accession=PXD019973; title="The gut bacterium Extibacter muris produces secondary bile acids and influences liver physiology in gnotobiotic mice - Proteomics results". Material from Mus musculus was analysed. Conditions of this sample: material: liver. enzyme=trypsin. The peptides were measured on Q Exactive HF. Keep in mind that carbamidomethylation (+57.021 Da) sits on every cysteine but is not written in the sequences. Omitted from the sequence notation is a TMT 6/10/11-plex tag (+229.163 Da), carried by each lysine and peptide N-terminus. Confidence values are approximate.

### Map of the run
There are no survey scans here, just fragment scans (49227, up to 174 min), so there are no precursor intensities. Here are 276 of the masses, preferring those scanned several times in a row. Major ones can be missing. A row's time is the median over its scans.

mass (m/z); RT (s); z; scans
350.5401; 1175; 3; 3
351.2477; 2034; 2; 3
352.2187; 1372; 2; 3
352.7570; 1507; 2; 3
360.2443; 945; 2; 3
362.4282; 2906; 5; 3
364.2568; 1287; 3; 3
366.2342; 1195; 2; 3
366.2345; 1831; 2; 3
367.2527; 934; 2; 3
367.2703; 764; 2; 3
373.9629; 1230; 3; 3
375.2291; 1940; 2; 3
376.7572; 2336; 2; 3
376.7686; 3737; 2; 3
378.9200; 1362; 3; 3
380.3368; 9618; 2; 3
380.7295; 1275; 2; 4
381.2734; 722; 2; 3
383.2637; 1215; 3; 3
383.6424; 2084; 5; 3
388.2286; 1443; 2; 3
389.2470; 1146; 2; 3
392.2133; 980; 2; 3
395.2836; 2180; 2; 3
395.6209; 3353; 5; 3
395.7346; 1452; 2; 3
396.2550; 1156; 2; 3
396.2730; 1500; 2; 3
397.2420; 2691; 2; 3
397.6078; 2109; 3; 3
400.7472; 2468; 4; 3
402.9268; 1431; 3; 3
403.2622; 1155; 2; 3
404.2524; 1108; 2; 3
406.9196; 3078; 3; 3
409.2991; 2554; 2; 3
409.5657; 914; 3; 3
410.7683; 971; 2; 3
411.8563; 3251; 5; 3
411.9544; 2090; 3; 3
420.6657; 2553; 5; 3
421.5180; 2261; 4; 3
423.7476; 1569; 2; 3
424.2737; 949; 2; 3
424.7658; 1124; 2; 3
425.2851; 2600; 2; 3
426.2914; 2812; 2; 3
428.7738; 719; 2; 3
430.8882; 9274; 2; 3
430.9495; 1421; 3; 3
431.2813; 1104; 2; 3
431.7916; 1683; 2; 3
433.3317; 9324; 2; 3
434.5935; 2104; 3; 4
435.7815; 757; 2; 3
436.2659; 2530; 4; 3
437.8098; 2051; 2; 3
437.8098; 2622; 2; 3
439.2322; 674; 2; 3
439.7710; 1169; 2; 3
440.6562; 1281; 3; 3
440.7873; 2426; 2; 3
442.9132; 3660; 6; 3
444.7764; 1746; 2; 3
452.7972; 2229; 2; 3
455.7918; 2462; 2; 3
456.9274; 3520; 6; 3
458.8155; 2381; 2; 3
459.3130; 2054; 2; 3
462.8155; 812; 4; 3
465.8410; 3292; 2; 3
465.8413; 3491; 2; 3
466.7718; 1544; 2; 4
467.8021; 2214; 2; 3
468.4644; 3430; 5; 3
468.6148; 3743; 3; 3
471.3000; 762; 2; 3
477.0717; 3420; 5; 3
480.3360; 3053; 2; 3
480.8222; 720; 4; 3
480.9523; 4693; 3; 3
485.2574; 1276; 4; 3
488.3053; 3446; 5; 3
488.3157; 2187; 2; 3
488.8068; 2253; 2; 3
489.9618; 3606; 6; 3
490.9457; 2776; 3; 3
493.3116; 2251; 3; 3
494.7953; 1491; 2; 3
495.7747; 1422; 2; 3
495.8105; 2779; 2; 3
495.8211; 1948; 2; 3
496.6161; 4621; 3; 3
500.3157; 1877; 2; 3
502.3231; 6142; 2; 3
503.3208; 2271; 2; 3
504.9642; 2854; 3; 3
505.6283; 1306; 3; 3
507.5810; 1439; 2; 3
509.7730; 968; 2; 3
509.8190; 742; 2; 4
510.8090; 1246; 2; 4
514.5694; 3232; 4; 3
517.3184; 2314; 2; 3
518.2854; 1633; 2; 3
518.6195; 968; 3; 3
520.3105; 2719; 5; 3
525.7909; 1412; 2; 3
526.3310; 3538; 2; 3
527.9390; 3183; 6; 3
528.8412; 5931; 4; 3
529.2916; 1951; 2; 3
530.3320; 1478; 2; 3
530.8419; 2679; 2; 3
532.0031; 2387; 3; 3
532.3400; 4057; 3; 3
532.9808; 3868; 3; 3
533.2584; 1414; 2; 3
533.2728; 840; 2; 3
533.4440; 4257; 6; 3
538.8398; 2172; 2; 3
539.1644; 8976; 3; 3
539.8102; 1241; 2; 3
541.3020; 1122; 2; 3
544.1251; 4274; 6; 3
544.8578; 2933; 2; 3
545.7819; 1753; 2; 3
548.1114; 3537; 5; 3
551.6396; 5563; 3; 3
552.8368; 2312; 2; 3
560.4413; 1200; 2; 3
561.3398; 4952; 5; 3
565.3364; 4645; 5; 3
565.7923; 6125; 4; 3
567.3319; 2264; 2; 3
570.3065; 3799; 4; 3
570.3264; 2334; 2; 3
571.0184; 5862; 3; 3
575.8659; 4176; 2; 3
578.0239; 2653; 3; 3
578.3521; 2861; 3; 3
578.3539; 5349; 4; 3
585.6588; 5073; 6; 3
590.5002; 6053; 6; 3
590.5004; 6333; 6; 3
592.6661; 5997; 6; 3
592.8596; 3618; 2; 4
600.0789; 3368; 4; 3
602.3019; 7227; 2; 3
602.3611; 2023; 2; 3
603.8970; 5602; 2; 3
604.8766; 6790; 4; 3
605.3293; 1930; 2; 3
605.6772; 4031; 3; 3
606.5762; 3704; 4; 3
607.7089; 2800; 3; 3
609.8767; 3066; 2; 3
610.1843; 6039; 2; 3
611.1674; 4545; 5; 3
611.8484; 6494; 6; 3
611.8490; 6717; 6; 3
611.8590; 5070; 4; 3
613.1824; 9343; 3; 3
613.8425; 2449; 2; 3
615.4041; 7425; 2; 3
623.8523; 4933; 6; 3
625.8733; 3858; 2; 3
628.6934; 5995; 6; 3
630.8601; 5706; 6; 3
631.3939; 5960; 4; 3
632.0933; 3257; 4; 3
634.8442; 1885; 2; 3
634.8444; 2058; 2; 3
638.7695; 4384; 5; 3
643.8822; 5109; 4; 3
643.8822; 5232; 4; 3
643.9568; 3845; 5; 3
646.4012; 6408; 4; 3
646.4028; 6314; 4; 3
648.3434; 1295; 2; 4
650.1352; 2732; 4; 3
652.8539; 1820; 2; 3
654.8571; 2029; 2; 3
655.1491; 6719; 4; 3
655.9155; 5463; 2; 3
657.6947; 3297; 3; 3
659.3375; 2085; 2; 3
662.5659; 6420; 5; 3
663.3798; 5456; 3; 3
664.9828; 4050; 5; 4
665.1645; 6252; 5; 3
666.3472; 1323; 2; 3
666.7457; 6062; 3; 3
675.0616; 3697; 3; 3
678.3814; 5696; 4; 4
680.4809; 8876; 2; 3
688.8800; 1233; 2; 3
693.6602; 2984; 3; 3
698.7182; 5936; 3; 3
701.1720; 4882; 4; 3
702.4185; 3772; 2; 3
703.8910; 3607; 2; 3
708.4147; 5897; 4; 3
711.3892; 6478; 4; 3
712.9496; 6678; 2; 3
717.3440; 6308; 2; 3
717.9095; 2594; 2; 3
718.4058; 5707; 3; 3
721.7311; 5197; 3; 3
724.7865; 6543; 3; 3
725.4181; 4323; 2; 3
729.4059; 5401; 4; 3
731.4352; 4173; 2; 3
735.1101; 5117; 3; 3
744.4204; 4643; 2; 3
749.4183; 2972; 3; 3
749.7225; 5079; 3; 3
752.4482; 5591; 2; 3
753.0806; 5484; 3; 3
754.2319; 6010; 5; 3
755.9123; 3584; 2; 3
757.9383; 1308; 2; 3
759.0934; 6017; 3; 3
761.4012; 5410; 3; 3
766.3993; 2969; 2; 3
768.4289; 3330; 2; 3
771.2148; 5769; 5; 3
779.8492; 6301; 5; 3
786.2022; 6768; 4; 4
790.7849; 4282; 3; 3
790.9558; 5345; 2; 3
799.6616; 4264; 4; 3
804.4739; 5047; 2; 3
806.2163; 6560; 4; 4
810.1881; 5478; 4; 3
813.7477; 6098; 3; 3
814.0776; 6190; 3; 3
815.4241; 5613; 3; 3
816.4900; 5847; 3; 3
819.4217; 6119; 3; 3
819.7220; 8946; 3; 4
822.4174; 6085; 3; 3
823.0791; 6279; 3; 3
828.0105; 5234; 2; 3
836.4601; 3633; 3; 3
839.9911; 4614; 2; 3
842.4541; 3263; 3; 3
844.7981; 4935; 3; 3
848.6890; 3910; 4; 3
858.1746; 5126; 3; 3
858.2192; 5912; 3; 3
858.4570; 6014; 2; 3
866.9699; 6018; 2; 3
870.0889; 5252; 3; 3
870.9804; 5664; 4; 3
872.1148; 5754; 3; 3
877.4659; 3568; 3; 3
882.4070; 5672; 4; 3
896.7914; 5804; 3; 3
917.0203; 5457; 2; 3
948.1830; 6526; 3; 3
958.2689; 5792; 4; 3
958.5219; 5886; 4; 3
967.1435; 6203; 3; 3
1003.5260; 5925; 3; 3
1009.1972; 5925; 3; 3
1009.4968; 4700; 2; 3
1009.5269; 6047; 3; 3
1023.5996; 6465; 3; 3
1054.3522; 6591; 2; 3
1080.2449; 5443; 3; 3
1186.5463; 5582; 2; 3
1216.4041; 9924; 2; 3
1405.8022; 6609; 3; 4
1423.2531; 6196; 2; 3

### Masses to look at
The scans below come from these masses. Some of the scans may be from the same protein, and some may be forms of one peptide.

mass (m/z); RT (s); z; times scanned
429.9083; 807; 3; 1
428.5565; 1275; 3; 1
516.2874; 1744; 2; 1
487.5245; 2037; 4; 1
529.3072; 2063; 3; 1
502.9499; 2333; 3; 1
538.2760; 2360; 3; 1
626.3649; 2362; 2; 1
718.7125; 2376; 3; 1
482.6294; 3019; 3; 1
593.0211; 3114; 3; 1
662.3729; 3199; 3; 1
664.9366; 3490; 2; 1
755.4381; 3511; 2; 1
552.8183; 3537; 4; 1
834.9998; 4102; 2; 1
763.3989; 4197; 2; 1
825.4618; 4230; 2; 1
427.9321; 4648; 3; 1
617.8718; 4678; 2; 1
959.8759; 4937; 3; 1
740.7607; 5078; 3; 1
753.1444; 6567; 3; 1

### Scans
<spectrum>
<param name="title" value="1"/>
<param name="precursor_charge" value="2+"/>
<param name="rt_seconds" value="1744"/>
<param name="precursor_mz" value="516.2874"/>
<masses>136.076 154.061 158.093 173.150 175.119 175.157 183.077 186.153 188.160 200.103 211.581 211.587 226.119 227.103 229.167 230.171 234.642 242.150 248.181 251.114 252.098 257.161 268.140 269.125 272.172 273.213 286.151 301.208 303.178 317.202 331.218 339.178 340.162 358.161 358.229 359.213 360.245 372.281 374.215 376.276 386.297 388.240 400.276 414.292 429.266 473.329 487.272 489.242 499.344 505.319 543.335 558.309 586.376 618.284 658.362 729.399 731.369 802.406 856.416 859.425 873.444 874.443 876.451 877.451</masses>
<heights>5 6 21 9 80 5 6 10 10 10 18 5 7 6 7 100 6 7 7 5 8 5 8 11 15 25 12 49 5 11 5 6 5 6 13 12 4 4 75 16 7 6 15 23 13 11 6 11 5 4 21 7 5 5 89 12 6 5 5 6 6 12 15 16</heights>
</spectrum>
Candidate: ALEDAQR
Confidence in the match: near certain, 99%
Other possibilities: none found
From: Early endosome antigen 1 (Eea1, Q8BL66)
Matched peaks: y_1-NH3+ = 158.093; y_1+ = 175.119; AQ internal = 200.103; intact tag = 230.171; a_1+ = 273.213; y_2-NH3+ = 286.151; b_1+ = 301.208; y_2+ = 303.178; LED internal = 358.161; y_3+ = 374.215; a_2+ = 386.297; b_2+ = 414.292; y_4+ = 489.242; b_3+ = 543.335; y_5+ = 618.284; b_4+ = 658.362; b_5+ = 729.399; y_6+ = 731.369

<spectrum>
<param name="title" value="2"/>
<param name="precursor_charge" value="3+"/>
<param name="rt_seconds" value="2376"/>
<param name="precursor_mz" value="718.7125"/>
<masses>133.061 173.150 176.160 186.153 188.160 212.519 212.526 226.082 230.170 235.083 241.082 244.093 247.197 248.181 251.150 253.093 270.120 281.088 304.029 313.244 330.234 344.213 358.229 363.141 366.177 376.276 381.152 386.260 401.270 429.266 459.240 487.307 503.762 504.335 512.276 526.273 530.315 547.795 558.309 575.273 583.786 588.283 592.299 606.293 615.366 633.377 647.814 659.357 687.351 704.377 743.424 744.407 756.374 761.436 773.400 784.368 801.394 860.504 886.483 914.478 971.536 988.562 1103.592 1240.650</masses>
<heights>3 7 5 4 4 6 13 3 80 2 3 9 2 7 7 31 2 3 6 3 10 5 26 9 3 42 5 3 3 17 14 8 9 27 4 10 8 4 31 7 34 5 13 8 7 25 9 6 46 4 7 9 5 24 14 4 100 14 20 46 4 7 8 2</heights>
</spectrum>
Candidate: QAEENLHDQVQEQK
Confidence in the match: near certain, 99%
Other possibilities: none found
From: Early endosome antigen 1 (Eea1, Q8BL66)
Matched peaks: EN-H2O internal = 226.082; intact tag = 230.170; EN internal = 244.093; LH internal = 251.150; HD internal = 253.093; a_1+ = 330.234; b_1+ = 358.229; LHD internal = 366.177; y_1+ = 376.276; HDQ internal = 381.152; a_2+ = 401.270; b_2+ = 429.266; y_2-NH3+ = 487.307; y_2+ = 504.335; b_7++ = 526.273; a_3+ = 530.315; b_3+ = 558.309; b_8-NH3++ = 575.273; b_8++ = 583.786; y_3-H2O+ = 615.366; y_3+ = 633.377; b_9++ = 647.814; a_4+ = 659.357; b_4+ = 687.351; y_4-H2O+ = 743.424; y_4-NH3+ = 744.407; y_4+ = 761.436; a_5+ = 773.400; b_5-NH3+ = 784.368; b_5+ = 801.394; y_5+ = 860.504; a_6+ = 886.483; b_6+ = 914.478; y_6-NH3+ = 971.536; y_6+ = 988.562; y_7+ = 1103.592; y_8+ = 1240.650

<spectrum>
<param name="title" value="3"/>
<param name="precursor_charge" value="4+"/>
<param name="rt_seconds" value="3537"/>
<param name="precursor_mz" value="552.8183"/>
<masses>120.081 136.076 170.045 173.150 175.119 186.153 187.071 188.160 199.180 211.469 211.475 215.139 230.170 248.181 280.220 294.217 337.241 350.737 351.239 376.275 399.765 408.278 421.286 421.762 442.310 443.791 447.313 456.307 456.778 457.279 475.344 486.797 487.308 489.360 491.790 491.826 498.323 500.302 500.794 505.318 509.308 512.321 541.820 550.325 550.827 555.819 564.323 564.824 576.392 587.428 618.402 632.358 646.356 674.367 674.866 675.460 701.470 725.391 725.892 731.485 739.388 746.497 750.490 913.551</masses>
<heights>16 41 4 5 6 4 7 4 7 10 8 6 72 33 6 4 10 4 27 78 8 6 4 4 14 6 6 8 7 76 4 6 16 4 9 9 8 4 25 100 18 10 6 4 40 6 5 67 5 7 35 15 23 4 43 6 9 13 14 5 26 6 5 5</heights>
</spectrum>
Candidate: KNPDSQYGELIEK
Confidence in the match: near certain, 99%
Other possibilities: none found
From: UMP-CMP kinase (Cmpk1, Q9DBP5)
Matched peaks: imm. Y = 136.076; GE internal = 187.071; intact tag = 230.170; b_1++ = 294.217; b_2++ = 351.239; y_1+ = 376.275; b_3++ = 399.765; y_5-H2O++ = 421.762; b_4++ = 457.279; y_2-H2O+ = 487.308; b_5-H2O++ = 491.790; b_5++ = 500.794; y_2+ = 505.318; b_6-H2O++ = 555.819; b_6++ = 564.824; b_1+ = 587.428; y_3+ = 618.402; b_7++ = 646.356; b_8++ = 674.866; b_2+ = 701.470; y_4+ = 731.485; b_9++ = 739.388; b_4+ = 913.551

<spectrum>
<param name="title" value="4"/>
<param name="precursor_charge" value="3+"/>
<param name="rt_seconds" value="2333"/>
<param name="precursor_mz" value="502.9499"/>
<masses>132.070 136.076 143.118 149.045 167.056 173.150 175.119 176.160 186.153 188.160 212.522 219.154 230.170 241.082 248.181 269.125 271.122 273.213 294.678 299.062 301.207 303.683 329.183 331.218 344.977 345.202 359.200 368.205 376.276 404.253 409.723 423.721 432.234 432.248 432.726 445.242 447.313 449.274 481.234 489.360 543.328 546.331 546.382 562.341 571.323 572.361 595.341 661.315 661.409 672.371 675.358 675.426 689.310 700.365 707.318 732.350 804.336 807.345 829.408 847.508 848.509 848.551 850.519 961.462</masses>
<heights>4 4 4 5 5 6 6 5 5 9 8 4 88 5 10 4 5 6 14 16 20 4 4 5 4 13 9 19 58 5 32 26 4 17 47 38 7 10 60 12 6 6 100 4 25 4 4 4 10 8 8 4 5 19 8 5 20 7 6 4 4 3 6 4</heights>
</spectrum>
Candidate: ELTSGDEGLK
Confidence in the match: long shot, 30%
Other possibilities: anything else (likely, 70%)
From: Mitogen-activated protein kinase kinase kinase 9 (Map3k9, Q3U1V8), if the peptide is right
Matched peaks: intact tag = 230.170; a_1+ = 331.218; y_1+ = 376.276; y_2+ = 489.360; y_3+ = 546.382; y_4+ = 675.426; b_7+ = 961.462

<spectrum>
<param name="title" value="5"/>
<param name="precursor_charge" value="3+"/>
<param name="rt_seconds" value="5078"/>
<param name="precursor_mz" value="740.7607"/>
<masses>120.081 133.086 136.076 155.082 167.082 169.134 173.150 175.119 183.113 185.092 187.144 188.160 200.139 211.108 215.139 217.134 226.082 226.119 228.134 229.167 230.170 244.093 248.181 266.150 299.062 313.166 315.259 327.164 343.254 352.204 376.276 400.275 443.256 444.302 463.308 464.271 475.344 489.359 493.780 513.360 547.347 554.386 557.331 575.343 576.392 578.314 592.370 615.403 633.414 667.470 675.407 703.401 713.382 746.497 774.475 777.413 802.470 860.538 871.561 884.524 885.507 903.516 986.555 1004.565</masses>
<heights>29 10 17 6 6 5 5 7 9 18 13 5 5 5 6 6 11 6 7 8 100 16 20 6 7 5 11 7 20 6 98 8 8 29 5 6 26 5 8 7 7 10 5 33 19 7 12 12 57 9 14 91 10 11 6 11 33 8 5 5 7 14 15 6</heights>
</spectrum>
Candidate: LTMQVTTLNENLGTVK
Confidence in the match: near certain, 99%
Other possibilities: none found
From: Early endosome antigen 1 (Eea1, Q8BL66)
Matched peaks: TL-CO internal = 187.144; QV-CO internal = 200.139; TL internal = 215.139; NE-H2O internal = 226.082; QV internal = 228.134; intact tag = 230.170; NE internal = 244.093; a_1+ = 315.259; b_1+ = 343.254; y_1+ = 376.276; b_2+ = 444.302; y_2+ = 475.344; a_3+ = 547.347; b_3-H2O+ = 557.331; b_3+ = 575.343; y_3+ = 576.392; y_4-H2O+ = 615.403; y_4+ = 633.414; a_4+ = 675.407; b_4+ = 703.401; y_5+ = 746.497; a_5+ = 774.475; b_5+ = 802.470; y_6+ = 860.538; b_6-H2O+ = 885.507; b_6+ = 903.516; b_7-H2O+ = 986.555; b_7+ = 1004.565

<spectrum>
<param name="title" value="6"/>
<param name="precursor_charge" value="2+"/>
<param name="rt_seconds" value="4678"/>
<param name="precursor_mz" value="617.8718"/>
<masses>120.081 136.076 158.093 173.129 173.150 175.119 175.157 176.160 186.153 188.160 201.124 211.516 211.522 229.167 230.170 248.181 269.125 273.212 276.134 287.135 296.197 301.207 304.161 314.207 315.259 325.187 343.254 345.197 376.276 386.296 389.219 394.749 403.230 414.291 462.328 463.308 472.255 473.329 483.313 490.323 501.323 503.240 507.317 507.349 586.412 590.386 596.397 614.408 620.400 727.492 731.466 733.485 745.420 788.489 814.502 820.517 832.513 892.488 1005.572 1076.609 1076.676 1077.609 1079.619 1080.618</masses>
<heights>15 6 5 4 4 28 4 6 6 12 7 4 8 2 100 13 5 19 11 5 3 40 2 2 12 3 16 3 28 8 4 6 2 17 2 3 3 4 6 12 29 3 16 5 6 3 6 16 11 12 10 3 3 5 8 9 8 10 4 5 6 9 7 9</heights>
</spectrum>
Candidate: LFQLTVER
Confidence in the match: near certain, 99%
Other possibilities: none found
From: Vesicular integral-membrane protein VIP36 (Lman2, Q9DBH5)
Matched peaks: imm. F = 120.081; y_1-NH3+ = 158.093; y_1+ = 175.119; intact tag = 230.170; y_2-NH3+ = 287.135; LTV-H2O internal = 296.197; y_2+ = 304.161; LTV internal = 314.207; a_1+ = 315.259; b_1+ = 343.254; FQL internal = 389.219; y_3+ = 403.230; a_2+ = 462.328; b_2+ = 490.323; a_3+ = 590.386; b_4+ = 731.466; y_6+ = 745.420; b_5-H2O+ = 814.502; b_5+ = 832.513; y_7+ = 892.488

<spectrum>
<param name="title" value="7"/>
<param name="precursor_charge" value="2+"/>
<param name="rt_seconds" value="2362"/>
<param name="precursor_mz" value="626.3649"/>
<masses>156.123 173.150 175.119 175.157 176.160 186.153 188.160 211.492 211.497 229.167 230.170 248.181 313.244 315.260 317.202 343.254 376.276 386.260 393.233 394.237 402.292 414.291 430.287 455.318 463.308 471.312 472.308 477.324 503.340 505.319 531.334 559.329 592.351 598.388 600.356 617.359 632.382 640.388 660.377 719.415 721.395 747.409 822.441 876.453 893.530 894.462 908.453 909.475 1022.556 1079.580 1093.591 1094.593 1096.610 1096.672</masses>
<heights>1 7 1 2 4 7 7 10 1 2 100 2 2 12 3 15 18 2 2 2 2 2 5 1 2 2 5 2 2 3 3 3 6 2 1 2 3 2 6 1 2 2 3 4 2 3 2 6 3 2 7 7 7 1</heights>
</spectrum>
Candidate: LSTESEK
Confidence in the match: near certain, 99%
Other possibilities: none found
From: NADH:ubiquinone oxidoreductase core subunit V3 (Ndufv3, Q3U422)
Matched peaks: intact tag = 230.170; a_1+ = 315.260; b_1+ = 343.254; y_1+ = 376.276; a_2+ = 402.292; b_2+ = 430.287; a_3+ = 503.340; y_2+ = 505.319; b_3+ = 531.334; y_3+ = 592.351; precursor-H2O++ = 617.359; a_4+ = 632.382; b_4+ = 660.377; a_5+ = 719.415; y_4+ = 721.395; b_5+ = 747.409; y_5+ = 822.441; b_6+ = 876.453; y_6+ = 909.475

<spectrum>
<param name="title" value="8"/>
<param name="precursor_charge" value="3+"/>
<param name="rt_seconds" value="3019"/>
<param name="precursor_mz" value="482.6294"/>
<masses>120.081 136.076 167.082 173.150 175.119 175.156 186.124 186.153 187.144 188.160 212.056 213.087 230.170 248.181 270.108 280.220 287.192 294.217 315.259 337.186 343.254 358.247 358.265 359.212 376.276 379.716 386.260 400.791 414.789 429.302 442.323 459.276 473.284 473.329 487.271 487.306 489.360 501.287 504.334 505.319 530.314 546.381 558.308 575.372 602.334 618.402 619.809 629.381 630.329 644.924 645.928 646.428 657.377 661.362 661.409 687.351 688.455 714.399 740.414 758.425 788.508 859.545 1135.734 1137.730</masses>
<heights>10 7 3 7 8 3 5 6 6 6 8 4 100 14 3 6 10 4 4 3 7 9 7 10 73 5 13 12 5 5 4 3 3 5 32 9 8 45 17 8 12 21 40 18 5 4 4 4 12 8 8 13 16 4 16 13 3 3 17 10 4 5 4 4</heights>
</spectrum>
Candidate: EQAVTLAQK
Confidence in the match: near certain, 99%
Other possibilities: none found
From: Succinate--CoA ligase [ADP-forming] subunit beta, mitochondrial (Sucla2, Q9Z2I9)
Matched peaks: intact tag = 230.170; y_1-H2O+ = 358.265; b_1+ = 359.212; y_1+ = 376.276; a_2+ = 459.276; b_2+ = 487.271; y_2-NH3+ = 487.306; y_2+ = 504.334; a_3+ = 530.314; b_3+ = 558.308; y_3+ = 575.372; a_4+ = 629.381; b_4+ = 657.377; y_4+ = 688.455; b_5-H2O+ = 740.414; b_5+ = 758.425

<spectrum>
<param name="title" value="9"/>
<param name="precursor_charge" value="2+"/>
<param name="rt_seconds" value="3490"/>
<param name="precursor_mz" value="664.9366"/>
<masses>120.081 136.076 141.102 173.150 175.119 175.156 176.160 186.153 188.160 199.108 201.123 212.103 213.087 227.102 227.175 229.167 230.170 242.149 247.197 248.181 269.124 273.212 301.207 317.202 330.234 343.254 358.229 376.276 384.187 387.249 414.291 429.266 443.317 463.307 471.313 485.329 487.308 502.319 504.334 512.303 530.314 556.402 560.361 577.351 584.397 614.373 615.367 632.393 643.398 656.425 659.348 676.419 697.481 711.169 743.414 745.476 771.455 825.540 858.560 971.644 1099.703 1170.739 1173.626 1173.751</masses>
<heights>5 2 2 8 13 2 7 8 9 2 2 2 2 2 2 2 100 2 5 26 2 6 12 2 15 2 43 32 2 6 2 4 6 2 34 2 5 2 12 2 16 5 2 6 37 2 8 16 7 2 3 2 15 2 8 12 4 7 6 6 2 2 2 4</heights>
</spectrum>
Candidate: QLLIQQK
Confidence in the match: near certain, 99%
Other possibilities: none found
From: Early endosome antigen 1 (Eea1, Q8BL66) (or a close relative)
Matched peaks: LL internal = 227.175; intact tag = 230.170; IQ internal = 242.149; a_1+ = 330.234; b_1+ = 358.229; y_1+ = 376.276; a_2+ = 443.317; b_2+ = 471.313; y_2-NH3+ = 487.308; y_2+ = 504.334; a_3+ = 556.402; b_3+ = 584.397; y_3-NH3+ = 615.367; y_3+ = 632.393; precursor-NH3++ = 656.425; b_4+ = 697.481; y_4+ = 745.476; b_5+ = 825.540; y_5+ = 858.560; y_6+ = 971.644

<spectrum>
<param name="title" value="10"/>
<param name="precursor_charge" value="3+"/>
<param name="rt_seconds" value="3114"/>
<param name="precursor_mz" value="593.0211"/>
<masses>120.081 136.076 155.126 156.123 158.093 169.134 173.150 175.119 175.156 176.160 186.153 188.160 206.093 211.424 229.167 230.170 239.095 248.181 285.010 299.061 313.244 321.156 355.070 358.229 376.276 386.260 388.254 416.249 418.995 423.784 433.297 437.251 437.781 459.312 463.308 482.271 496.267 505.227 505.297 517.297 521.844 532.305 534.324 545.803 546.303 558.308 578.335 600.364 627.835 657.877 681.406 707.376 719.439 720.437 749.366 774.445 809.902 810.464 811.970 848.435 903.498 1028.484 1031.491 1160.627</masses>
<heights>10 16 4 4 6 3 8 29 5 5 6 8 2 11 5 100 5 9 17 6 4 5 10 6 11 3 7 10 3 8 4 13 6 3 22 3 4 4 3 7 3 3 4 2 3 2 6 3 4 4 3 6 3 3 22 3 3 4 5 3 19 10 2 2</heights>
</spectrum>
Candidate: WTKPVEDSK
Confidence in the match: near certain, 99%
Other possibilities: none found
From: NADH:ubiquinone oxidoreductase core subunit V3 (Ndufv3, Q3U422)
Matched peaks: intact tag = 230.170; y_1+ = 376.276; a_1+ = 388.254; b_1+ = 416.249; b_3++ = 437.781; y_2+ = 463.308; b_2+ = 517.297; y_3+ = 578.335; b_6++ = 600.364; b_7++ = 657.877; y_8++ = 681.406; y_4+ = 707.376; y_6+ = 903.498

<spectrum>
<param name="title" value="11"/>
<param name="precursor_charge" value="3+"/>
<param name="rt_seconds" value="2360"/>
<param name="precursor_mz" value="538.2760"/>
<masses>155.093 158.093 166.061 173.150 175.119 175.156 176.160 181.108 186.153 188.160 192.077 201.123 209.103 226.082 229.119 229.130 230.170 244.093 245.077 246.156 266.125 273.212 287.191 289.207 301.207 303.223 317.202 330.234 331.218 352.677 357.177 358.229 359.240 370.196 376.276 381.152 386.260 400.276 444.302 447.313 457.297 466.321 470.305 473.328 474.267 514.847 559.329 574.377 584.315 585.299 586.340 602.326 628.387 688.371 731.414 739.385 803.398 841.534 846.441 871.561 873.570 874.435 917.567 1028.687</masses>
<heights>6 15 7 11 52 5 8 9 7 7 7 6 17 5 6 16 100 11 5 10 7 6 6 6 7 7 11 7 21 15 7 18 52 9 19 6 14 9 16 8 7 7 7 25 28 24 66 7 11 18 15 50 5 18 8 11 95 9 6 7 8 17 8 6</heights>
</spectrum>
Candidate: TLDEDAHQDIAR
Confidence in the match: near certain, 99%
Other possibilities: none found
From: Phenazine biosynthesis-like domain-containing protein 2 (Pbld2, Q9CXN7)
Matched peaks: y_1-NH3+ = 158.093; y_1+ = 175.119; AH-CO internal = 181.108; LD-CO internal = 201.123; AH internal = 209.103; LD internal = 229.119; y_2-NH3+ = 229.130; intact tag = 230.170; QD internal = 244.093; DE internal = 245.077; y_2+ = 246.156; HQ internal = 266.125; a_1+ = 303.223; b_1+ = 331.218; QDI internal = 357.177; y_3+ = 359.240; y_6++ = 370.196; HQD internal = 381.152; b_2+ = 444.302; y_4+ = 474.267; b_3+ = 559.329; y_5-H2O+ = 584.315; y_5-NH3+ = 585.299; y_5+ = 602.326; b_4+ = 688.371; y_6+ = 739.385; b_5+ = 803.398; a_6+ = 846.441; b_6+ = 874.435

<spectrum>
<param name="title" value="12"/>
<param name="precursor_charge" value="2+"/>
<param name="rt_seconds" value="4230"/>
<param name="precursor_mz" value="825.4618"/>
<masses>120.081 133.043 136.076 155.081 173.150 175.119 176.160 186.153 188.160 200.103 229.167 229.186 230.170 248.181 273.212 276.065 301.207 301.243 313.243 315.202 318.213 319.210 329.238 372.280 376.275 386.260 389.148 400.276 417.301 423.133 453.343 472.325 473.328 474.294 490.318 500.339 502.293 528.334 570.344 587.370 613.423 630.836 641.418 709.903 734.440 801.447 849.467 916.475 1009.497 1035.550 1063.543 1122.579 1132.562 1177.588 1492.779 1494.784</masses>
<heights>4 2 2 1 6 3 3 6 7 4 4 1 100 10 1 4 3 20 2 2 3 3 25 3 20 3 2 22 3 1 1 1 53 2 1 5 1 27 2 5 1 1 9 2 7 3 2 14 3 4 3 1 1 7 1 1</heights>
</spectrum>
Candidate: VAQLCDFNPK
Confidence in the match: near certain, 99%
Other possibilities: none found
From: Clathrin light chain B (Cltb, Q6IRU5)
Matched peaks: imm. F = 120.081; imm. C(cam) = 133.043; AQ internal = 200.103; intact tag = 230.170; CD internal = 276.065; a_1+ = 301.243; b_1+ = 329.238; a_2+ = 372.280; y_1+ = 376.275; LCD internal = 389.148; b_2+ = 400.276; CDF internal = 423.133; y_2+ = 473.328; a_3+ = 500.339; b_3+ = 528.334; y_3-NH3+ = 570.344; y_3+ = 587.370; a_4+ = 613.423; b_4+ = 641.418; y_4+ = 734.440; b_5+ = 801.447; y_5+ = 849.467; b_6+ = 916.475; y_6+ = 1009.497; a_7+ = 1035.550; b_7+ = 1063.543; y_7+ = 1122.579; b_8+ = 1177.588

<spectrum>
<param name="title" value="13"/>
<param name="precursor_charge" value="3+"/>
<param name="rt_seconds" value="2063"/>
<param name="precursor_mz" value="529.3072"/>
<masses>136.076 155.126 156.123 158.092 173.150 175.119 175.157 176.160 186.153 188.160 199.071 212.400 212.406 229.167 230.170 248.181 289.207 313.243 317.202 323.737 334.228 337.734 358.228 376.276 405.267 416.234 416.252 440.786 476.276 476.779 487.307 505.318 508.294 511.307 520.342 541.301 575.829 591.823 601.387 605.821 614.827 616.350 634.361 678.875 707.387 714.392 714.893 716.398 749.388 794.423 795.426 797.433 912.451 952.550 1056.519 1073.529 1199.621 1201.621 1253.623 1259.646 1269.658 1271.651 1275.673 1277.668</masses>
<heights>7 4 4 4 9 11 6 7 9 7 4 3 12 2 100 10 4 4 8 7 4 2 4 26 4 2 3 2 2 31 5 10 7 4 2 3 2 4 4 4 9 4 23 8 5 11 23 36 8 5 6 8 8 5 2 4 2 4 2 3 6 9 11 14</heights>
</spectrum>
Candidate: SKYDEEK
Confidence in the match: near certain, 99%
Other possibilities: none found
From: Early endosome antigen 1 (Eea1, Q8BL66)
Matched peaks: imm. Y = 136.076; intact tag = 230.170; a_1+ = 289.207; b_1+ = 317.202; b_2++ = 337.734; y_1+ = 376.276; b_4++ = 476.779; y_2-H2O+ = 487.307; y_2+ = 505.318; b_5++ = 541.301; b_6++ = 605.821; y_3-H2O+ = 616.350; y_3+ = 634.361; y_4+ = 749.388; y_5+ = 912.451; b_4+ = 952.550

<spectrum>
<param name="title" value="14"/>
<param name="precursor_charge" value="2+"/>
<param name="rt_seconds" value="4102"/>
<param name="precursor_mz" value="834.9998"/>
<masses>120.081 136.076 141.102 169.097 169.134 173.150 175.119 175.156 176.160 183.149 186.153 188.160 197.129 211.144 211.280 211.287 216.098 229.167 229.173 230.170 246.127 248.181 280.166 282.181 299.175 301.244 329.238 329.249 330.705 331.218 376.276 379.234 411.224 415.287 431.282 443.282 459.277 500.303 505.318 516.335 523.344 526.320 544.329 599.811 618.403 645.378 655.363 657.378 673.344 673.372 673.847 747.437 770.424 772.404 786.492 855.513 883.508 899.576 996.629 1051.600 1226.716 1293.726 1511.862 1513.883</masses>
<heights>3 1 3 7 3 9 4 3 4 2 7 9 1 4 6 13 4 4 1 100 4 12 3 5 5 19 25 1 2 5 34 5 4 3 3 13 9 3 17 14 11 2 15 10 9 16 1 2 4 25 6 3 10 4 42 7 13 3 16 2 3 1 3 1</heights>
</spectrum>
Candidate: VNTEPLPAIEK
Confidence in the match: near certain, 99%
Other possibilities: none found
From: Phenazine biosynthesis-like domain-containing protein 2 (Pbld2, Q9CXN7) (or a close relative)
Matched peaks: PA-CO internal = 141.102; PA internal = 169.097; PL-CO internal = 183.149; PL internal = 211.144; NT internal = 216.098; intact tag = 230.170; LPA internal = 282.181; a_1+ = 301.244; b_1+ = 329.238; y_1+ = 376.276; PLPA internal = 379.234; PAIE internal = 411.224; a_2+ = 415.287; b_2+ = 443.282; y_2+ = 505.318; a_3+ = 516.335; b_3-H2O+ = 526.320; b_3+ = 544.329; y_3+ = 618.403; a_4+ = 645.378; b_4-H2O+ = 655.363; b_4+ = 673.372; b_5+ = 770.424; y_5+ = 786.492; a_6+ = 855.513; b_6+ = 883.508; y_6+ = 899.576; y_7+ = 996.629; b_8+ = 1051.600; y_9+ = 1226.716; b_10+ = 1293.726

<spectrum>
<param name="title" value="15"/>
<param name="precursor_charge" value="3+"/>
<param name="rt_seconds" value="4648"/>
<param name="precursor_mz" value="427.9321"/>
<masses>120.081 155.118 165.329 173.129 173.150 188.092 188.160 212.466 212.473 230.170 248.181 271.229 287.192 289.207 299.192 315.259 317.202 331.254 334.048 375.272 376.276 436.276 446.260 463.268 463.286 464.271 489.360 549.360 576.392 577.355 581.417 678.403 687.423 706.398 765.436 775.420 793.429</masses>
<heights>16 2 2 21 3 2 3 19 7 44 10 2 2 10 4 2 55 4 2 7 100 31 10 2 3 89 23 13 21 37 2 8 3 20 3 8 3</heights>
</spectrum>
Candidate: SFLESLK
Confidence in the match: near certain, 99%
Other possibilities: none found
From: Phenazine biosynthesis-like domain-containing protein 2 (Pbld2, Q9CXN7) (or a close relative)
Matched peaks: imm. F = 120.081; intact tag = 230.170; a_1+ = 289.207; b_1+ = 317.202; y_1+ = 376.276; a_2+ = 436.276; b_2-H2O+ = 446.260; b_2+ = 464.271; y_2+ = 489.360; a_3+ = 549.360; y_3+ = 576.392; b_3+ = 577.355; a_4+ = 678.403; y_4-H2O+ = 687.423; b_4+ = 706.398; a_5+ = 765.436; b_5-H2O+ = 775.420; b_5+ = 793.429

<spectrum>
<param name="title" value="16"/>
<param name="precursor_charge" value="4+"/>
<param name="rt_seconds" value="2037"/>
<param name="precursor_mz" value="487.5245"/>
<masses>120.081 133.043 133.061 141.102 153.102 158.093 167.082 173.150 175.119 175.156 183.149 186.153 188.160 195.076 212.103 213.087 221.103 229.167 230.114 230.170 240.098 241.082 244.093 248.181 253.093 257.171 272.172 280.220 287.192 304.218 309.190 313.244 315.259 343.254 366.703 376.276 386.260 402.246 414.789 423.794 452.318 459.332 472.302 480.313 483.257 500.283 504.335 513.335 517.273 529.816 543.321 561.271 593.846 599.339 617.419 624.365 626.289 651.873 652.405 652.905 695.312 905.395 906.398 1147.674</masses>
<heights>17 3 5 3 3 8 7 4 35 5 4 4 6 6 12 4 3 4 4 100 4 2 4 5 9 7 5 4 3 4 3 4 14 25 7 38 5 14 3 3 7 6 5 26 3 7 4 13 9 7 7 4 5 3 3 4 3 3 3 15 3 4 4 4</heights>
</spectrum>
Candidate: IHHDQ[Deamidated]PMKPLDR picked at isotope +1
Confidence in the match: toss-up, 55%
Other possibilities: IHHDQPMKPLDR picked at isotope +2 (long shot, 35%)
The 1 Da shift has two readings: isotope or deamidation.
From: UDP-glucuronosyltransferase 2B17 (Ugt2b17, P17717)
Matched peaks, assuming the first: y_1-NH3+ = 158.093; y_1+ = 175.119; intact tag = 230.170; b_3++ = 309.190; a_1+ = 315.259; b_1+ = 343.254; b_4++ = 366.703; a_2+ = 452.318; b_2+ = 480.313; y_4-NH3+ = 483.257; y_4+ = 500.283; y_7++ = 543.321

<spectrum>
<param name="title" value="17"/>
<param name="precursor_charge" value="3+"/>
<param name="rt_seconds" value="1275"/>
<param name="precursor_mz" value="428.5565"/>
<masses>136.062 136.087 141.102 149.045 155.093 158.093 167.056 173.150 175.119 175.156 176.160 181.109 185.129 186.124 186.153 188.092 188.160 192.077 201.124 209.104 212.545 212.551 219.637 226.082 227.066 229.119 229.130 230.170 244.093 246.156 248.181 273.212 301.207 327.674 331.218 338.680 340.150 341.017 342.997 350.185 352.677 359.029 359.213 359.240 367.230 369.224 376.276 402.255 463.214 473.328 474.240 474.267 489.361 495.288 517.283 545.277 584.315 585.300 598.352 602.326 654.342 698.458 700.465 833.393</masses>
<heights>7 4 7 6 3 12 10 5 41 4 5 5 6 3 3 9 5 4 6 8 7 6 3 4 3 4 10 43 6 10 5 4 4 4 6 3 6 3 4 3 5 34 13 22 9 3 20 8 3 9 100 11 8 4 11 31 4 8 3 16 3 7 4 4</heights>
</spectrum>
Against scan 11, this peptide measures about 329.16 Da lighter. The peaks in common include that scan's y_1+, y_2+, y_3+, y_4+ and y_5+. Shifted by that mass: that scan's b_4+ to 359.213 (b_1+ here), b_5+ to 474.240 (b_2+ here), b_6+ to 545.277 (b_3+ here).
Candidate: EDAHQDIAR
Confidence in the match: near certain, 99%
Other possibilities: none found
From: Phenazine biosynthesis-like domain-containing protein 2 (Pbld2, Q9CXN7)
Matched peaks: y_1-NH3+ = 158.093; y_1+ = 175.119; AH-CO internal = 181.109; IA internal = 185.129; DI-CO internal = 201.124; AH internal = 209.104; DI internal = 229.119; y_2-NH3+ = 229.130; intact tag = 230.170; QD internal = 244.093; y_2+ = 246.156; a_1+ = 331.218; b_1+ = 359.213; y_3+ = 359.240; b_6++ = 463.214; b_2+ = 474.240; y_4+ = 474.267; a_3+ = 517.283; b_3+ = 545.277; y_5-H2O+ = 584.315; y_5-NH3+ = 585.300; y_5+ = 602.326

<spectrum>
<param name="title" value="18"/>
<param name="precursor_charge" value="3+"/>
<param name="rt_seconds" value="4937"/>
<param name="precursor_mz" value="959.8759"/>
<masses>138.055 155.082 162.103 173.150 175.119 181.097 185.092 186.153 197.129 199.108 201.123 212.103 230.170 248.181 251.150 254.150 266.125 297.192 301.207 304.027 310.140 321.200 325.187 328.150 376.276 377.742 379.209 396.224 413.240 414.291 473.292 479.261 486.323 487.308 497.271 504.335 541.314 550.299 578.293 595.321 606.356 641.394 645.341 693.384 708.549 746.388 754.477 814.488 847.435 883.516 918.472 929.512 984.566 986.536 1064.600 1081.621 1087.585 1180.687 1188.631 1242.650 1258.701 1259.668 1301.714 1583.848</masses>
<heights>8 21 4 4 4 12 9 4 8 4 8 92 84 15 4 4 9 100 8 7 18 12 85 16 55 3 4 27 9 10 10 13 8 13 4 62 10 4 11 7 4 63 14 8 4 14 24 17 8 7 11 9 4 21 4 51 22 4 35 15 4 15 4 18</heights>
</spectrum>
Candidate: no reliable match

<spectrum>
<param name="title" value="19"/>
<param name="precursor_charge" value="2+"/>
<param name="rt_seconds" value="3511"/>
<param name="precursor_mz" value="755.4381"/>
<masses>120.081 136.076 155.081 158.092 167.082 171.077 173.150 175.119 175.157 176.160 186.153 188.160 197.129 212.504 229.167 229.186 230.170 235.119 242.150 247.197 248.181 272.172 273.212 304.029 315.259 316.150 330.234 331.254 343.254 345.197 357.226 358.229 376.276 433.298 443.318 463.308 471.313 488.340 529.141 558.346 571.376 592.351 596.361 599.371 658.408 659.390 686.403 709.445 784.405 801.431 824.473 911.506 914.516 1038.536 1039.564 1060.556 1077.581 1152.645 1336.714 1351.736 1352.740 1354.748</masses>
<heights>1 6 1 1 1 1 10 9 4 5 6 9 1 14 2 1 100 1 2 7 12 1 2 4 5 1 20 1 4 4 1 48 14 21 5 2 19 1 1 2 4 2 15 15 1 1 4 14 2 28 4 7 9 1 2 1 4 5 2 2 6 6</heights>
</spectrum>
Candidate: QLQSDLYGK
Confidence in the match: near certain, 99%
Other possibilities: none found
From: Early endosome antigen 1 (Eea1, Q8BL66)
Matched peaks: imm. Y = 136.076; intact tag = 230.170; LQ internal = 242.150; SDL internal = 316.150; a_1+ = 330.234; b_1+ = 358.229; y_1+ = 376.276; y_2+ = 433.298; a_2+ = 443.318; b_2+ = 471.313; a_3+ = 571.376; y_3+ = 596.361; b_3+ = 599.371; a_4+ = 658.408; b_4+ = 686.403; y_4+ = 709.445; b_5-NH3+ = 784.405; b_5+ = 801.431; y_5+ = 824.473; y_6+ = 911.506; b_6+ = 914.516; y_7+ = 1039.564; b_7-NH3+ = 1060.556; b_7+ = 1077.581; y_8+ = 1152.645

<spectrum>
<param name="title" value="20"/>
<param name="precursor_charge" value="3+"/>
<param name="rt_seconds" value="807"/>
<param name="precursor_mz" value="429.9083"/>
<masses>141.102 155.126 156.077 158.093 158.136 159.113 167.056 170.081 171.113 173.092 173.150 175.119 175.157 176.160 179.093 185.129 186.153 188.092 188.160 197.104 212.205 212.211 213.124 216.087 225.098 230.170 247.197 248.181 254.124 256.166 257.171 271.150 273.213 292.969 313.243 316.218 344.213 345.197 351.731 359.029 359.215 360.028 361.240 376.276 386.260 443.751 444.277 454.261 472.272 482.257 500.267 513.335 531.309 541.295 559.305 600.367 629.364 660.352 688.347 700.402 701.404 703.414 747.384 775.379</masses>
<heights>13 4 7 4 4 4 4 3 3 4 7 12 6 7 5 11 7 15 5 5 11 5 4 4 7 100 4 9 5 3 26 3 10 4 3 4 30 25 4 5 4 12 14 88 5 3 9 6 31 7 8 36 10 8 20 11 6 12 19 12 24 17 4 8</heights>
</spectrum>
Candidate: NQSESHK
Confidence in the match: near certain, 99%
Other possibilities: none found
From: Early endosome antigen 1 (Eea1, Q8BL66)
Matched peaks: intact tag = 230.170; y_2++ = 257.171; a_1+ = 316.218; b_1+ = 344.213; y_1+ = 376.276; a_2+ = 444.277; b_2-H2O+ = 454.261; b_2+ = 472.272; y_2+ = 513.335; a_3+ = 531.309; b_3-H2O+ = 541.295; b_3+ = 559.305; y_3+ = 600.367; a_4+ = 660.352; b_4+ = 688.347; a_5+ = 747.384; b_5+ = 775.379

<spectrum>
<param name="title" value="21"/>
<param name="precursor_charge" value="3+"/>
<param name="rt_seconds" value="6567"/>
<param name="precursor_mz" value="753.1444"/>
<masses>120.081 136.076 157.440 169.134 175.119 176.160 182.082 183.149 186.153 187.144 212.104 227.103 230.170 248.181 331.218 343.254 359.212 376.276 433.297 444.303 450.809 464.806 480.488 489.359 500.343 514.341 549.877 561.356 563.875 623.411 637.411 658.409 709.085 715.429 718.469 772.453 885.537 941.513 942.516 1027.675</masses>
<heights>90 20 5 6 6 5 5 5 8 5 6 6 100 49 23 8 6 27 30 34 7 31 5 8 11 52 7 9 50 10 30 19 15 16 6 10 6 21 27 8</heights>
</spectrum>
Candidate: MKPLVVFVLGGPGAGK
Confidence in the match: near certain, 99%
Other possibilities: none found
From: UMP-CMP kinase (Cmpk1, Q9DBP5)
Matched peaks: imm. F = 120.081; GGP internal = 212.104; intact tag = 230.170; y_1+ = 376.276; y_2+ = 433.297; b_4++ = 464.806; b_5++ = 514.341; y_4+ = 561.356; b_6++ = 563.875; b_7++ = 637.411; y_5+ = 658.409; y_6+ = 715.429; b_2+ = 718.469; y_7+ = 772.453; y_8+ = 885.537; b_5+ = 1027.675

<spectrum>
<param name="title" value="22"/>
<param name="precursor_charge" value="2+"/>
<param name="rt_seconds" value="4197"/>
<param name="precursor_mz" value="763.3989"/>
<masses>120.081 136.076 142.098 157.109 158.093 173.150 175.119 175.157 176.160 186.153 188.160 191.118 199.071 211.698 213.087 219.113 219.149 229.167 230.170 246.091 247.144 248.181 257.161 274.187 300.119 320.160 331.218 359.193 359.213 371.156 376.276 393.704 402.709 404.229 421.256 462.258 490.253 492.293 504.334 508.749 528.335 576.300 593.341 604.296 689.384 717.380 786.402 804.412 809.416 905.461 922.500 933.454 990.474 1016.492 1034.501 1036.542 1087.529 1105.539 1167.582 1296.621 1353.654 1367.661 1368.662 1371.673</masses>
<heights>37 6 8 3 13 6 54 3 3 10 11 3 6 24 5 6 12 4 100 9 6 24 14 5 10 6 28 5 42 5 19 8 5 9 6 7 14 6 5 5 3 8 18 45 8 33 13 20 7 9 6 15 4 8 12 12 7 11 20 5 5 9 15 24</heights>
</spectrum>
Candidate: EMNLSETAFVR
Confidence in the match: near certain, 99%
Other possibilities: none found
From: Phenazine biosynthesis-like domain-containing protein 2 (Pbld2, Q9CXN7)
Matched peaks: imm. F = 120.081; y_1-H2O+ = 157.109; y_1-NH3+ = 158.093; y_1+ = 175.119; AF-CO internal = 191.118; AF internal = 219.113; FV-CO internal = 219.149; intact tag = 230.170; MN internal = 246.091; FV internal = 247.144; y_2-NH3+ = 257.161; y_2+ = 274.187; TAF internal = 320.160; a_1+ = 331.218; b_1+ = 359.213; y_3-NH3+ = 404.229; y_3+ = 421.256; a_2+ = 462.258; b_2+ = 490.253; y_4+ = 492.293; a_3+ = 576.300; y_5+ = 593.341; b_3+ = 604.296; a_4+ = 689.384; b_4+ = 717.380; b_5-H2O+ = 786.402; b_5+ = 804.412; y_7+ = 809.416; a_6+ = 905.461; y_8+ = 922.500; b_6+ = 933.454; b_7-H2O+ = 1016.492; b_7+ = 1034.501; y_9+ = 1036.542; b_8-H2O+ = 1087.529; b_8+ = 1105.539; y_10+ = 1167.582

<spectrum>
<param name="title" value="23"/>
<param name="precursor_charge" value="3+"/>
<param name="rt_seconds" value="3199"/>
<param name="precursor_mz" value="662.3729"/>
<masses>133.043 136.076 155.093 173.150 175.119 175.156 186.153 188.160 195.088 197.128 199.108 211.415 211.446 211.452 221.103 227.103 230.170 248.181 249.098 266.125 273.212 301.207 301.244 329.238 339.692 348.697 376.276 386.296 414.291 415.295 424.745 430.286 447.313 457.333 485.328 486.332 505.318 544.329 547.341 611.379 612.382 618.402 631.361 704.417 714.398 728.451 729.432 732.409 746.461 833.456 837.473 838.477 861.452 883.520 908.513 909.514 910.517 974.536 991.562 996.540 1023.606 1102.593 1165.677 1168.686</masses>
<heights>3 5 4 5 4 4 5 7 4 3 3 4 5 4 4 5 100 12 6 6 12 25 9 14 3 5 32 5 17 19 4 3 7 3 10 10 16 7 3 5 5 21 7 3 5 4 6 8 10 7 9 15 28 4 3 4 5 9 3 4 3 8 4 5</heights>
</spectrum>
Candidate: VTNSTELQHQLEK
Confidence in the match: near certain, 99%
Other possibilities: none found
From: Early endosome antigen 1 (Eea1, Q8BL66)
Matched peaks: intact tag = 230.170; a_1+ = 301.244; b_1+ = 329.238; y_1+ = 376.276; b_2+ = 430.286; y_2+ = 505.318; b_3+ = 544.329; y_3+ = 618.402; b_4+ = 631.361; a_5+ = 704.417; b_5-H2O+ = 714.398; y_4-H2O+ = 728.451; y_4-NH3+ = 729.432; b_5+ = 732.409; y_4+ = 746.461; a_6+ = 833.456; b_6+ = 861.452; y_5+ = 883.520; b_7+ = 974.536; b_8+ = 1102.593

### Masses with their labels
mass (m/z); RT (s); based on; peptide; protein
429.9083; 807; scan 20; NQSESHK; Eea1
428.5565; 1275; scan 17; EDAHQDIAR; Pbld2
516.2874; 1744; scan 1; ALEDAQR; Eea1
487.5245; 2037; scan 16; IHHDQ[Deamidated]PMKPLDR picked at isotope +1 (uncertain); Ugt2b17
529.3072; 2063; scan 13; SKYDEEK; Eea1
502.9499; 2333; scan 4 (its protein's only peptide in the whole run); ELTSGDEGLK (only a guess); Map3k9, if the peptide is right (rests on one peptide)
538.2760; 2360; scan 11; TLDEDAHQDIAR; Pbld2
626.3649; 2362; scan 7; LSTESEK; Ndufv3
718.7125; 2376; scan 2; QAEENLHDQVQEQK; Eea1
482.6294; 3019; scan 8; EQAVTLAQK; Sucla2
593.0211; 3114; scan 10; WTKPVEDSK; Ndufv3
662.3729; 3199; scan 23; VTNSTELQHQLEK; Eea1
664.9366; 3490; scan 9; QLLIQQK; Eea1 (or a close relative)
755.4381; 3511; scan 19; QLQSDLYGK; Eea1
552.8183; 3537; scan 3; KNPDSQYGELIEK; Cmpk1
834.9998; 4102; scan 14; VNTEPLPAIEK; Pbld2 (or a close relative)
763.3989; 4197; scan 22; EMNLSETAFVR; Pbld2
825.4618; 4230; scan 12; VAQLCDFNPK; Cltb
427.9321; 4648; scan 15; SFLESLK; Pbld2 (or a close relative)
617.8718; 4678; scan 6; LFQLTVER; Lman2
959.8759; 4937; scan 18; unlabelled; -
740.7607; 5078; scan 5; LTMQVTTLNENLGTVK; Eea1
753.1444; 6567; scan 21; MKPLVVFVLGGPGAGK; Cmpk1

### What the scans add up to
- Scans 1, 2, 5, 9, 13, 19, 20 and 23: 8 peptides of Early endosome antigen 1 (Eea1, Q8BL66). These scans cover residues 177-183, 473-485, 586-606, 1030-1038, 1104-1110, 1166-1172 and 1239-1254 of its 1411 residues. 1 of the peptides could also come from a close relative.
- Scans 3 and 21: 2 peptides of UMP-CMP kinase (Cmpk1, Q9DBP5). These scans cover residues 1-16 and 43-55 of its 196 residues.
- Scans 7 and 10: 2 peptides of NADH:ubiquinone oxidoreductase core subunit V3 (Ndufv3, Q3U422). These scans cover residues 35-41 and 232-240 of its 468 residues.
- Scans 11, 14, 15, 17 and 22: 5 peptides of Phenazine biosynthesis-like domain-containing protein 2 (Pbld2, Q9CXN7). These scans cover residues 29-51 and 172-189 of its 288 residues. 2 of the peptides could also come from a close relative.